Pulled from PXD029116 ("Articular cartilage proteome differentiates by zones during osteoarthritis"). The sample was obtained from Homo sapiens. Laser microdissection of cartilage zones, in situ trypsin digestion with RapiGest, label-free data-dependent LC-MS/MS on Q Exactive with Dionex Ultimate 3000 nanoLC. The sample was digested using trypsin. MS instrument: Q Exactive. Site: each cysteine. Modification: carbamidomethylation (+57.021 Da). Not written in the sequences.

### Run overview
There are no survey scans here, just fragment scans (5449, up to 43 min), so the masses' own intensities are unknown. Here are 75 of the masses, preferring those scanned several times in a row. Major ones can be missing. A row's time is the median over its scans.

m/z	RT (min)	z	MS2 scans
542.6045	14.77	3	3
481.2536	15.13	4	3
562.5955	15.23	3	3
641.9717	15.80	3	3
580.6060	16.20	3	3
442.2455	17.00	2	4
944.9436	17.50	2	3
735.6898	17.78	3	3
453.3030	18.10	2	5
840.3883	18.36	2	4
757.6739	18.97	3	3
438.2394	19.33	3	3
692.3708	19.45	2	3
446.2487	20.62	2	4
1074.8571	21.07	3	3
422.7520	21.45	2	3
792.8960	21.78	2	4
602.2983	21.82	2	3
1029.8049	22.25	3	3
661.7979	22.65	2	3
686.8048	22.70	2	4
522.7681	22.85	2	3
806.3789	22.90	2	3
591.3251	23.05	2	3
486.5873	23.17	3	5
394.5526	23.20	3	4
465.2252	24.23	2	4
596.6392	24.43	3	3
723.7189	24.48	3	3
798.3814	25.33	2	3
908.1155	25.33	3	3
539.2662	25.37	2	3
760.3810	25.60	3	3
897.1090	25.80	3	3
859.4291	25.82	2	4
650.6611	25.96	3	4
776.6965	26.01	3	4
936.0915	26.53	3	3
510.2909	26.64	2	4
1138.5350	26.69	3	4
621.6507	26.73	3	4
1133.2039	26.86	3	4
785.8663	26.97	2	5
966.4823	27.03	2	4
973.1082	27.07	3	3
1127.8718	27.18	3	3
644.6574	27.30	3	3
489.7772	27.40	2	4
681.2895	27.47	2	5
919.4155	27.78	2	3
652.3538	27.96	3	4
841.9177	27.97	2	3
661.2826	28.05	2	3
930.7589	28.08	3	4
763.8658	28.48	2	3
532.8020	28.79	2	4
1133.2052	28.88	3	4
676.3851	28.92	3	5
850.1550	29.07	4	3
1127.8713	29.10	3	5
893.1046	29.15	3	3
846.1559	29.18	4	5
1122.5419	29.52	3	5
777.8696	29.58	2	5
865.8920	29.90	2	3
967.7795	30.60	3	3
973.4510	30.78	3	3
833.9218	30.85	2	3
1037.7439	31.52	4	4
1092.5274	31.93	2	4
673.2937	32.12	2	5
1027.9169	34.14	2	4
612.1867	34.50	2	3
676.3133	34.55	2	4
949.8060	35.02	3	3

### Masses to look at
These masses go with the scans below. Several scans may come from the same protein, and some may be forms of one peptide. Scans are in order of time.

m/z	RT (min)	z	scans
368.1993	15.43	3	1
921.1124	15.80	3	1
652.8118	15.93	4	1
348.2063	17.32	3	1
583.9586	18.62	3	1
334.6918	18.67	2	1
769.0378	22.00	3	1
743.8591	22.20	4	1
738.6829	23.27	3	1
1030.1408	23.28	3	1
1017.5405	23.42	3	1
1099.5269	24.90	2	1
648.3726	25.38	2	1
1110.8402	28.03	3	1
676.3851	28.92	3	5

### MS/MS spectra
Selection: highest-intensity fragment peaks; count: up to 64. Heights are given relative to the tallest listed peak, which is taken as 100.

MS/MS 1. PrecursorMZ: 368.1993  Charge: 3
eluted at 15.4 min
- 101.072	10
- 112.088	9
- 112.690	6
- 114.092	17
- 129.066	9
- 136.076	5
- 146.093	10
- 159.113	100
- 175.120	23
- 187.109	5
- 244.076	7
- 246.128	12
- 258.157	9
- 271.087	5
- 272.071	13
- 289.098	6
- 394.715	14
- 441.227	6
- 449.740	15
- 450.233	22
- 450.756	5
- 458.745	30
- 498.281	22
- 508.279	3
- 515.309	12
Best candidate: SVQCLPSRR (firm)
Source protein: Sushi repeat-containing protein SRPX2 (SRPX2, O60687)
Matched peaks:
101.072  immonium Q
112.088  immonium R-NH3
159.113  a2
175.120  y1
187.109  b2
258.157  y4^2
289.098  internal QC
394.715  y6^2
449.740  y7-H2O^2
450.233  y7-NH3^2
458.745  y7^2
498.281  y4-NH3
508.279  y8^2
515.309  y4

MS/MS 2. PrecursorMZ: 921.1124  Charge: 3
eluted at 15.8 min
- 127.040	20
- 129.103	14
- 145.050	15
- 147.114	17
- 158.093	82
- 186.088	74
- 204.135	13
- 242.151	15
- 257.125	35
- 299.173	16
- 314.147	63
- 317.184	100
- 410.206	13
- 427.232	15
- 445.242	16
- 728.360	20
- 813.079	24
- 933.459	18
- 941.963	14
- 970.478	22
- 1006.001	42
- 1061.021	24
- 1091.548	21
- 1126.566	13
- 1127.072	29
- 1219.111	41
Best candidate: GQQGSAGSM[Oxidation]GPRGPP[Oxidation]GDVGLP[Oxidation]GEHGIP[Oxidation]GK (speculative); GQQGSAGSMGP[Oxidation]RGPP[Oxidation]GDVGLP[Oxidation]GEHGIP[Oxidation]GK (speculative); GQQGSAGSMGPRGP[Oxidation]P[Oxidation]GDVGLP[Oxidation]GEHGIP[Oxidation]GK (speculative)
Source protein: Collagen alpha-1(XIX) chain (COL19A1, Q14993), if the peptide is right
Matched peaks, assuming the first:
129.103  y1-H2O
147.114  y1
158.093  a2
186.088  b2
204.135  y2
257.125  internal QQ
299.173  y3-H2O
314.147  b3
317.184  y3

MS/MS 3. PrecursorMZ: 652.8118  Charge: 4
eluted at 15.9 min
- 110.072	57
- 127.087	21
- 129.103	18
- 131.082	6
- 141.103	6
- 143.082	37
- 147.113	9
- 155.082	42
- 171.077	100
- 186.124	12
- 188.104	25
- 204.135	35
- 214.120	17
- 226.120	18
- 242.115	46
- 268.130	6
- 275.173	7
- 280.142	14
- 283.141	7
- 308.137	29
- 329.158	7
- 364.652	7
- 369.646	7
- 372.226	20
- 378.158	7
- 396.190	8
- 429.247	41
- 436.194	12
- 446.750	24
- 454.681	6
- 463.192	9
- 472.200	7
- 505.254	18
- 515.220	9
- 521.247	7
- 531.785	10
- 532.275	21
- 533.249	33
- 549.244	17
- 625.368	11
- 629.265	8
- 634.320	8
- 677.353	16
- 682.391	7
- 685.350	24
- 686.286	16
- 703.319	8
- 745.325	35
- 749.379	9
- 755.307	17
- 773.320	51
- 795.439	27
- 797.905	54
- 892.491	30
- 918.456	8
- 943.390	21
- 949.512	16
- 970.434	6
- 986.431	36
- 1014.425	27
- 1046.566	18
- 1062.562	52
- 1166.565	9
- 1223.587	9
Best candidate: GDRGENGSP[Oxidation]GAPGAP[Oxidation]GHP[Oxidation]GPP[Oxidation]GPVGPAGK (fair); GDRGENGSP[Oxidation]GAP[Oxidation]GAPGHP[Oxidation]GPP[Oxidation]GPVGPAGK (speculative)
Source protein: Collagen alpha-1(III) chain (COL3A1, P02461), if the peptide is right
Matched peaks, assuming the first:
110.072  immonium H
127.087  internal PG-CO
129.103  y1-H2O
143.082  internal P[Oxidation]G-CO
147.113  y1
155.082  internal PG
171.077  internal P[Oxidation]G
186.124  y2-H2O
204.135  y2
226.120  internal GAP
242.115  internal P[Oxidation]GA
268.130  internal P[Oxidation]GP
275.173  y3
283.141  internal GAPG
308.137  internal P[Oxidation]GH
329.158  b3
372.226  y4
378.158  b8-H2O^2
396.190  internal P[Oxidation]GAPG
429.247  y5
446.750  y10^2
463.192  b10-H2O^2
472.200  b10^2
515.220  b5
531.785  y12^2
532.275  y18^3
533.249  internal PGAP[Oxidation]GH
625.368  y7
629.265  b6
682.391  y8
685.350  y15^2
686.286  b7
745.325  a8
749.379  y17^2
755.307  b8-H2O
773.320  b8
795.439  y9
797.905  y18^2
892.491  y10
918.456  y21^2
943.390  b10
949.512  y11
986.431  a11
1014.425  b11
1062.562  y12

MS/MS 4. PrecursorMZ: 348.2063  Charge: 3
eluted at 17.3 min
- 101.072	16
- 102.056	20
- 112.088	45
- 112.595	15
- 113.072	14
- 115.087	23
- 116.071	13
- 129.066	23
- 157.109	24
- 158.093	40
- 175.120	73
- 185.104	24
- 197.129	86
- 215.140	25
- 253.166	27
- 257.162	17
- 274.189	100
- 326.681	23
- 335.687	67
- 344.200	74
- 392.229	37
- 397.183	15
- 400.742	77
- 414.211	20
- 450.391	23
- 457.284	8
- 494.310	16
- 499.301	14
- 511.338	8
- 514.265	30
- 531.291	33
Best candidate: ELLRQQ[Deamidated]VR (fair); ELLRQ[Deamidated]QVR (speculative)
Source protein: Cartilage oligomeric matrix protein (COMP, P49747)
Matched peaks, assuming the first:
101.072  immonium Q
102.056  a1
112.088  immonium R-NH3
157.109  y1-H2O
158.093  y1-NH3
175.120  y1
215.140  a2
257.162  y2-NH3
274.189  y2
335.687  y5-NH3^2
344.200  y5^2
392.229  y6-NH3^2
400.742  y6^2
414.211  internal RQQ[Deamidated]
457.284  y7^2
494.310  b4-H2O
511.338  internal LLRQ
514.265  y4-NH3
531.291  y4

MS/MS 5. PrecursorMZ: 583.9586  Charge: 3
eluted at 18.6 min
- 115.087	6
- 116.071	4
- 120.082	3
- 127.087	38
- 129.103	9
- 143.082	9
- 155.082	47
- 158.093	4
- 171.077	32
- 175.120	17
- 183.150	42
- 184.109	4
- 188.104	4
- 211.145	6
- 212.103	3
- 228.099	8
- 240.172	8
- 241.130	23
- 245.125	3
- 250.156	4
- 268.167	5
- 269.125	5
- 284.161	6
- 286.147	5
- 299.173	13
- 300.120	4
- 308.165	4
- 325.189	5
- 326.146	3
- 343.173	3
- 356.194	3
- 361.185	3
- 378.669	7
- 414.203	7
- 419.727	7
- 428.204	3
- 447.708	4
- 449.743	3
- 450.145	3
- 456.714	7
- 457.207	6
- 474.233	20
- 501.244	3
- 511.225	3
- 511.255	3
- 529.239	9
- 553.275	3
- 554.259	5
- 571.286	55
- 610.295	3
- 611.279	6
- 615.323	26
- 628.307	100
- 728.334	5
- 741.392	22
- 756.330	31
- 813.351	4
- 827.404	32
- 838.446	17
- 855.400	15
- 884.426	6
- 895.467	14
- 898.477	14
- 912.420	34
Best candidate: GARGEP[Oxidation]GP[Oxidation]TGPLGPP[Oxidation]GER (speculative); GARGEP[Oxidation]GP[Oxidation]TGLPGPP[Oxidation]GER (speculative)
Matched peaks, assuming the first:
127.087  internal GP-CO
143.082  internal P[Oxidation]G-CO
155.082  internal GP
158.093  y1-NH3
171.077  internal P[Oxidation]G
175.120  y1
183.150  internal PL-CO
211.145  internal PL
268.167  internal GPL
286.147  y5^2
300.120  internal GEP[Oxidation]
325.189  internal GPLG
343.173  y3-H2O
361.185  y3
419.727  y8^2
428.204  b9^2
447.708  b10-H2O^2
456.714  b10^2
457.207  y4-NH3
474.233  y4
553.275  y5-H2O
554.259  y5-NH3
571.286  y5
610.295  y6-H2O
611.279  y6-NH3
628.307  y6
741.392  y7
827.404  a9
838.446  y8
855.400  b9
884.426  a10
895.467  y9
912.420  b10

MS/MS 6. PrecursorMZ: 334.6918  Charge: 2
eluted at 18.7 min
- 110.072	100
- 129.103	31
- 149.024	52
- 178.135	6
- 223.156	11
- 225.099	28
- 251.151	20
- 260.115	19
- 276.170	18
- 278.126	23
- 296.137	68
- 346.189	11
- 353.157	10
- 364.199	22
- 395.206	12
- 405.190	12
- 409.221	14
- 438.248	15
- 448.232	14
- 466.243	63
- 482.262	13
Best candidate: ASHLGLA (fair)
Source protein: Complement C3 (C3, P01024), if the peptide is right
Matched peaks:
110.072  immonium H
223.156  internal HL-CO
225.099  internal SH
251.151  internal HL
278.126  b3-H2O
296.137  b3
395.206  internal SHLG
409.221  b4
438.248  a5
448.232  b5-H2O
466.243  b5

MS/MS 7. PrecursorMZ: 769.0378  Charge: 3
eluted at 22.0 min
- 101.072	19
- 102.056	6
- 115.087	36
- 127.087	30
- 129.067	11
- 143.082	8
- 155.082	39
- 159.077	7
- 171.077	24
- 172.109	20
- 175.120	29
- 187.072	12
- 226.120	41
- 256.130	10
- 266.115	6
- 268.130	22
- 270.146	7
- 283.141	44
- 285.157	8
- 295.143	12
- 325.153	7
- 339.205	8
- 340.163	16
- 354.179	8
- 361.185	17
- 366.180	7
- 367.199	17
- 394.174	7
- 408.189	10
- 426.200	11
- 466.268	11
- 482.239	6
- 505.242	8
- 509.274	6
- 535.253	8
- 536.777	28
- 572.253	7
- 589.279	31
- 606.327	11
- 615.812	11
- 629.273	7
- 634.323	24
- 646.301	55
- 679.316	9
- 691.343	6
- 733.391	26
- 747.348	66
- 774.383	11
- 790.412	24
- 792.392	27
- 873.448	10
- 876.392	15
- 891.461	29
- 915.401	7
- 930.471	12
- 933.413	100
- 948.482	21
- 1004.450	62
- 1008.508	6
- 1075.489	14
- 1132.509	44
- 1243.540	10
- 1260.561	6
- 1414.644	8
Best candidate: TGPP[Oxidation]GPP[Oxidation]GVVGPQGAAGETGPMGER (fair)
Source protein: Collagen alpha-2(XI) chain (COL11A2, P13942), if the peptide is right
Matched peaks:
101.072  immonium Q
102.056  immonium E
115.087  internal AA-CO
127.087  internal GP-CO
129.067  internal GA
143.082  internal AA
155.082  internal GP
159.077  b2
171.077  internal P[Oxidation]G
175.120  y1
187.072  internal GE
226.120  internal PQ
256.130  b3
268.130  internal GPP[Oxidation]
270.146  internal P[Oxidation]GV
283.141  internal GPQ
295.143  y5^2
325.153  internal GPP[Oxidation]G
340.163  internal GPQG
354.179  internal PQGA
361.185  y3
367.199  internal PP[Oxidation]GV
408.189  b5-H2O
426.200  b5
466.268  internal PP[Oxidation]GVV
482.239  internal PQGAAG
505.242  b6-H2O
535.253  internal PP[Oxidation]GPP[Oxidation]G
572.253  y5-NH3
589.279  y5
629.273  y6-NH3
646.301  y6
679.316  y14^2
747.348  y7
774.383  b9-H2O
792.392  b9
873.448  b10-H2O
876.392  y8
891.461  b10
915.401  y9-H2O
930.471  b11-H2O
933.413  y9
948.482  b11
1004.450  y10
1075.489  y11
1132.509  y12
1243.540  y13-NH3
1260.561  y13
1414.644  y15

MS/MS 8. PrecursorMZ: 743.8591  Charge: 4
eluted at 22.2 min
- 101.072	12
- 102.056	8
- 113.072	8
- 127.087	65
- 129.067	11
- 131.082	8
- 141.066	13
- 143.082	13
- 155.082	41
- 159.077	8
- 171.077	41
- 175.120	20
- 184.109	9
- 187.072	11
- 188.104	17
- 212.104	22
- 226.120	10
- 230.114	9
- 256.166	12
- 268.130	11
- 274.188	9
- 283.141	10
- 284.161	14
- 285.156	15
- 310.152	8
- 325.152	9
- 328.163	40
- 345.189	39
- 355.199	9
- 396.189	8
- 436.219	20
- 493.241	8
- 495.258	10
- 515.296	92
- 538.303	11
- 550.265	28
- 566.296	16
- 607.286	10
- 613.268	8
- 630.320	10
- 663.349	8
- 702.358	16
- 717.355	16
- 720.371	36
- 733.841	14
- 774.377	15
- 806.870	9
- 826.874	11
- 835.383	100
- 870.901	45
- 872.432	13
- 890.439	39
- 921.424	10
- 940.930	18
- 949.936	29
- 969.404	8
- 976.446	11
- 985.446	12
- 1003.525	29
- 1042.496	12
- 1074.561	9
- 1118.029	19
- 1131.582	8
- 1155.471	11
Best candidate: GPP[Oxidation]GPQGLP[Oxidation]GLAGTAGEP[Oxidation]GRDGNPGSDGLP[Oxidation]GR (fair)
Source protein: Collagen alpha-1(III) chain (COL3A1, P02461), if the peptide is right
Matched peaks:
101.072  immonium Q
102.056  immonium E
127.087  a2
129.067  internal AG
131.082  internal GT-CO
141.066  internal GT-H2O
143.082  internal P[Oxidation]G-CO
155.082  b2
159.077  internal GT
171.077  internal P[Oxidation]G
175.120  y1
184.109  internal NP-CO
187.072  internal GE
212.104  internal NP
226.120  internal PQ
230.114  internal AGT
268.130  b3
283.141  internal GPQ
284.161  internal GLP[Oxidation]
325.152  b4
328.163  y3-NH3
345.189  y3
355.199  internal P[Oxidation]GLA
396.189  internal P[Oxidation]GPQ
436.219  y9^2
493.241  y10^2
515.296  y5
550.265  b6
566.296  internal P[Oxidation]GPQGL
607.286  b7
613.268  internal P[Oxidation]GRDGN
630.320  y6
702.358  b8-H2O
717.355  y7
720.371  b8
733.841  y15-NH3^2
774.377  y8
806.870  y16^2
826.874  y17-NH3^2
835.383  y17^2
870.901  y18^2
872.432  b10-H2O
890.439  b10
921.424  y19^2
940.930  y20-H2O^2
949.936  y20^2
976.446  y21-H2O^2
985.446  y21^2
1003.525  b11
1042.496  y11
1074.561  b12
1118.029  y24-H2O^2
1131.582  b13

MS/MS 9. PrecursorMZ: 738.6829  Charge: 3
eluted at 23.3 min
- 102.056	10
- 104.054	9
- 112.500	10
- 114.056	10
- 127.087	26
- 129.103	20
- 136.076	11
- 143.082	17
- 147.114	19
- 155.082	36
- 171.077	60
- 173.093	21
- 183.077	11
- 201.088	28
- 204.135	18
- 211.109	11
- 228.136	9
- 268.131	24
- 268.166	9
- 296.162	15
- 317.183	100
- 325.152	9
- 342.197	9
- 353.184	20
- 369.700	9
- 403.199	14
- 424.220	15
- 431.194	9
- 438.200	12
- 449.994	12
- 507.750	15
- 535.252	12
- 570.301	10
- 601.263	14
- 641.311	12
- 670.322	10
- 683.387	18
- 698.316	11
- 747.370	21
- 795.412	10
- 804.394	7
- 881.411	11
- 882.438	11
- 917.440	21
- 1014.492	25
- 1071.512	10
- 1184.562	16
Best candidate: EALGAVGM[Oxidation]MGPP[Oxidation]GPP[Oxidation]GPP[Oxidation]GYP[Oxidation]GK (speculative); EALGAVGMM[Oxidation]GPP[Oxidation]GPP[Oxidation]GPP[Oxidation]GYP[Oxidation]GK (speculative)
Source protein: Collagen alpha-2(IX) chain (COL9A2, Q14055), if the peptide is right
Matched peaks, assuming the first:
102.056  a1
104.054  immonium M
127.087  internal GP-CO
129.103  y1-H2O
136.076  immonium Y
143.082  internal P[Oxidation]G-CO
147.114  y1
155.082  internal GP
171.077  internal P[Oxidation]G
173.093  a2
183.077  b2-H2O
201.088  b2
204.135  y2
211.109  internal PP[Oxidation]
228.136  internal GAV
268.131  internal GPP[Oxidation]
296.162  b3-H2O
317.183  y3
325.152  internal GPP[Oxidation]G
353.184  b4-H2O
424.220  b5-H2O
431.194  internal PP[Oxidation]GY
438.200  internal P[Oxidation]GPP[Oxidation]G
507.750  y10^2
535.252  internal PP[Oxidation]GPP[Oxidation]G
601.263  internal P[Oxidation]GPP[Oxidation]GY
641.311  y13^2
747.370  y7
804.394  y8
917.440  y9
1014.492  y10
1071.512  y11
1184.562  y12

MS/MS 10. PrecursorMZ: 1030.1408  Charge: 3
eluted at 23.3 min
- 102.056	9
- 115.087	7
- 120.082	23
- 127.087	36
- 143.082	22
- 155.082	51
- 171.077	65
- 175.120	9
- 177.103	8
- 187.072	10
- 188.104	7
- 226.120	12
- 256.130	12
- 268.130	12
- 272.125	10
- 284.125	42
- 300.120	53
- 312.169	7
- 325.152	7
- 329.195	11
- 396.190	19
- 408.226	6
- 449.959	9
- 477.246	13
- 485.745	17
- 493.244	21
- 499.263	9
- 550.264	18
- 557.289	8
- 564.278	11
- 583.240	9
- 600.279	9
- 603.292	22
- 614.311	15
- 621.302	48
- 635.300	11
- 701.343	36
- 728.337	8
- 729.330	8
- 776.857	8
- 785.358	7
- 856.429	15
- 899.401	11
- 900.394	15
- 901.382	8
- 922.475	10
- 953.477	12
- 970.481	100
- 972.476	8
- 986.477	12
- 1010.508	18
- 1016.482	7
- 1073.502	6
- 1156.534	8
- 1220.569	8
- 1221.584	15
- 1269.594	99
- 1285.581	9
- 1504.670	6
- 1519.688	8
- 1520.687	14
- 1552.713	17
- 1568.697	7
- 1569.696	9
Best candidate: unknown

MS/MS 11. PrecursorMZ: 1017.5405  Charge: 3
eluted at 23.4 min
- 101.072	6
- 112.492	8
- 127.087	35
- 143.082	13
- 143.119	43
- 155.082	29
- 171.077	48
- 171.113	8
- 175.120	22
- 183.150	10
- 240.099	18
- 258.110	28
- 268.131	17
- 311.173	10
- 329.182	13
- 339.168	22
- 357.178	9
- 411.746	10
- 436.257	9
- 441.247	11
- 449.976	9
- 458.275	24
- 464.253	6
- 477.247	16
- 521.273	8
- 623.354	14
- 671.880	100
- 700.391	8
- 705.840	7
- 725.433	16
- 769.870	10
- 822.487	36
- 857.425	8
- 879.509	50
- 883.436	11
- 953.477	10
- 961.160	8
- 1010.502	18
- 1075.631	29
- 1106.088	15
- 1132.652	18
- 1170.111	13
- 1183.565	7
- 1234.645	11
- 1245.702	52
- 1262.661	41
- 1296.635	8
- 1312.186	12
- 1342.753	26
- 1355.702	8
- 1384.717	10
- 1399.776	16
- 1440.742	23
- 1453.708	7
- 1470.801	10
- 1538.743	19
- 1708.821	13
Best candidate: GLP[Oxidation]GSVGQQGRP[Oxidation]GATGQAGPP[Oxidation]GPVGPPGLP[Oxidation]GLR (fair)
Source protein: Collagen alpha-2(XI) chain (COL11A2, P13942), if the peptide is right
Matched peaks:
101.072  immonium Q
127.087  internal GP-CO
143.082  internal P[Oxidation]G-CO
143.119  a2
155.082  internal GP
171.077  internal P[Oxidation]G
171.113  b2
175.120  y1
240.099  internal P[Oxidation]GS-H2O
258.110  internal P[Oxidation]GS
268.131  internal GPP[Oxidation]
311.173  internal GPVG
339.168  internal AGPP[Oxidation]
357.178  internal P[Oxidation]GSV
411.746  y8^2
441.247  y4-NH3
458.275  y4
464.253  internal PP[Oxidation]GPV
521.273  internal PP[Oxidation]GPVG
623.354  y13^2
671.880  y14^2
700.391  y15^2
725.433  y7
822.487  y8
879.509  y9
1075.631  y11
1106.088  y24^2
1132.652  y12
1170.111  y25^2
1245.702  y13
1262.661  y27^2
1312.186  y28^2
1342.753  y14
1355.702  y29^2
1399.776  y15
1440.742  y31^2
1470.801  y16

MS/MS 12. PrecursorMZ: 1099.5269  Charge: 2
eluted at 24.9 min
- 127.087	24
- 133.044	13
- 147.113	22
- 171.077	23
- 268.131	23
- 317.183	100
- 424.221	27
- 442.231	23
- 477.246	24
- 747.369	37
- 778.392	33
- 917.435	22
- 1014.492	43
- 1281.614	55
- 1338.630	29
Best candidate: EALGAVGMMGPP[Oxidation]GPP[Oxidation]GPP[Oxidation]GYP[Oxidation]GK (speculative)
Source protein: Collagen alpha-2(IX) chain (COL9A2, Q14055), if the peptide is right
Matched peaks:
147.113  y1
171.077  internal P[Oxidation]G
268.131  internal GPP[Oxidation]
317.183  y3
424.221  b5-H2O
442.231  b5
747.369  y7
917.435  b10
1014.492  b11
1281.614  b14
1338.630  y14

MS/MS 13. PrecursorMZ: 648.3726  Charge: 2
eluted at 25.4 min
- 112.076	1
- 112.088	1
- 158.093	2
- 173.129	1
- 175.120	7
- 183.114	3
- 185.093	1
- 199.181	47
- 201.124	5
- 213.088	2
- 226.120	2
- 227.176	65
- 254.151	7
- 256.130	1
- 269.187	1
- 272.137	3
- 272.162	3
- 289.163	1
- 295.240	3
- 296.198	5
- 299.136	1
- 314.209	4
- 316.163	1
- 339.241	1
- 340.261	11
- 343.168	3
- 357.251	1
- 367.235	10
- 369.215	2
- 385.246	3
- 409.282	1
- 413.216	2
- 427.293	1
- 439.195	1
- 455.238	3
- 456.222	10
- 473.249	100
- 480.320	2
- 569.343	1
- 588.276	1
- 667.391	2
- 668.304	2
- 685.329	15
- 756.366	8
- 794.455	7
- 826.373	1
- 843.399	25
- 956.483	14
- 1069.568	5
Best candidate: LLIISAPDPSNR (firm)
Source protein: Sushi repeat-containing protein SRPX2 (SRPX2, O60687)
Matched peaks:
112.088  immonium R-NH3
158.093  y1-NH3
173.129  internal IS-CO
175.120  y1
183.114  internal IS-H2O
185.093  internal PS
199.181  a2
201.124  internal IS
213.088  internal PD
227.176  b2
254.151  internal ISA-H2O
256.130  internal SAP
272.137  y2-NH3
272.162  internal ISA
289.163  y2
296.198  internal IIS-H2O
299.136  internal PSN
314.209  internal IIS
340.261  b3
343.168  y6^2
369.215  internal ISAP
385.246  internal IISA
427.293  internal LIIS
455.238  y4-H2O
456.222  y4-NH3
473.249  y4
588.276  y5
668.304  y6-NH3
685.329  y6
756.366  y7
826.373  y8-NH3
843.399  y8
956.483  y9
1069.568  y10

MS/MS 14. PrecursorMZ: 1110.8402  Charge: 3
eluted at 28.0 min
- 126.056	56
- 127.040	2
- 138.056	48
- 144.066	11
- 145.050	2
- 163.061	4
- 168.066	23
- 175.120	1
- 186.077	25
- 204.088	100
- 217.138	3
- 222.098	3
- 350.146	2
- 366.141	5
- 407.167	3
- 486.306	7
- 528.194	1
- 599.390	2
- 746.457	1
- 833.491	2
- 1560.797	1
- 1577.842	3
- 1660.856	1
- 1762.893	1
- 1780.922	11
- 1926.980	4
Best candidate: MIENGSLSFLPTLR plus an N-glycan near 1753 Da; its composition is open (good)
Source protein: Biglycan (BGN, P21810)
Matched peaks:
138.056  HexNAc fragment
144.066  HexNAc fragment
168.066  HexNAc-2H2O
175.120  y1
186.077  HexNAc-H2O
204.088  HexNAc
217.138  a2
366.141  HexHexNAc
486.306  y4
528.194  Hex2HexNAc
599.390  y5
746.457  y6
833.491  y7
1577.842  Y0
1780.922  Y1
1926.980  Y1+Fuc

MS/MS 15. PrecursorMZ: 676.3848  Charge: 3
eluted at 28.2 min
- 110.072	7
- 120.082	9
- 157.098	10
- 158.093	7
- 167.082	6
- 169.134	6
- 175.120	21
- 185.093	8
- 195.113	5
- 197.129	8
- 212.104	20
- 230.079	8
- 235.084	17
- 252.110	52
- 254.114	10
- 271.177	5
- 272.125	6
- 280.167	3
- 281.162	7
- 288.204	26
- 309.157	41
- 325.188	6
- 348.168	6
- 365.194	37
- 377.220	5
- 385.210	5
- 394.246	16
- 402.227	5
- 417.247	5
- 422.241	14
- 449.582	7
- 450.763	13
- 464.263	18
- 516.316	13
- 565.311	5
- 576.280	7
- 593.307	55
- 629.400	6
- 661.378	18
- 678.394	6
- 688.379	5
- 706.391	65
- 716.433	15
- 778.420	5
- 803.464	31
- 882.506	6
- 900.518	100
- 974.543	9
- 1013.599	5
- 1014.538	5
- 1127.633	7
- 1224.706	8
Best candidate: NHLVEIPPNLPSSLVELR (firm)
Source protein: Biglycan (BGN, P21810)
Matched peaks:
110.072  immonium H
157.098  internal PS-CO
158.093  y1-NH3
167.082  internal PS-H2O
175.120  y1
185.093  internal PS
195.113  internal PP
212.104  internal PN
235.084  b2-NH3
252.110  b2
254.114  internal PSS-H2O
271.177  y2-NH3
272.125  internal PSS
288.204  y2
309.157  internal PPN
325.188  internal PNL
348.168  b3-NH3
365.194  b3
385.210  internal LPSS
402.227  b7^2
417.247  y3
422.241  internal IPPN
450.763  y8^2
464.263  b4
516.316  y4
565.311  a5
576.280  b5-NH3
593.307  b5
629.400  y5
661.378  y12^2
678.394  a6
688.379  b6-H2O
706.391  b6
716.433  y6
803.464  y7
882.506  y8-H2O
900.518  y8
1013.599  y9
1014.538  b9
1127.633  b10
1224.706  y11

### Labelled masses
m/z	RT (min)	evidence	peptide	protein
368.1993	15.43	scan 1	SVQCLPSRR	SRPX2
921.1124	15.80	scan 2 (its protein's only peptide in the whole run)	GQQGSAGSM[Oxidation]GPRGPP[Oxidation]GDVGLP[Oxidation]GEHGIP[Oxidation]GK (only a guess)	COL19A1, if the peptide is right (rests on one peptide)
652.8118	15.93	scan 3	GDRGENGSP[Oxidation]GAPGAP[Oxidation]GHP[Oxidation]GPP[Oxidation]GPVGPAGK (uncertain)	COL3A1, if the peptide is right
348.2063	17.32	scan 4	ELLRQQ[Deamidated]VR (site uncertain)	COMP
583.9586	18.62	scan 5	GARGEP[Oxidation]GP[Oxidation]TGPLGPP[Oxidation]GER (only a guess)	-
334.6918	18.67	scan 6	ASHLGLA (uncertain)	C3, if the peptide is right
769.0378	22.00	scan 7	TGPP[Oxidation]GPP[Oxidation]GVVGPQGAAGETGPMGER (uncertain)	COL11A2, if the peptide is right
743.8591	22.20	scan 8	GPP[Oxidation]GPQGLP[Oxidation]GLAGTAGEP[Oxidation]GRDGNPGSDGLP[Oxidation]GR (uncertain)	COL3A1, if the peptide is right
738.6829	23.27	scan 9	EALGAVGM[Oxidation]MGPP[Oxidation]GPP[Oxidation]GPP[Oxidation]GYP[Oxidation]GK (only a guess)	COL9A2, if the peptide is right
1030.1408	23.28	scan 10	unknown	-
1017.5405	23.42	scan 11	GLP[Oxidation]GSVGQQGRP[Oxidation]GATGQAGPP[Oxidation]GPVGPPGLP[Oxidation]GLR (uncertain)	COL11A2, if the peptide is right
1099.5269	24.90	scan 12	EALGAVGMMGPP[Oxidation]GPP[Oxidation]GPP[Oxidation]GYP[Oxidation]GK (only a guess)	COL9A2, if the peptide is right
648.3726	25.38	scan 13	LLIISAPDPSNR	SRPX2
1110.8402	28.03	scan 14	MIENGSLSFLPTLR, glycosylated (about 1753 Da of glycan, composition uncertain)	BGN
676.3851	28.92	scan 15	NHLVEIPPNLPSSLVELR	BGN

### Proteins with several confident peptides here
- Scans 1 and 13: 2 peptides of Sushi repeat-containing protein SRPX2 (SRPX2, O60687). These scans cover residues 102-110 and 344-355 of its 465 residues.
- Scans 14 and 15: 2 peptides of Biglycan (BGN, P21810). These scans cover residues 148-165 and 267-280 of its 368 residues.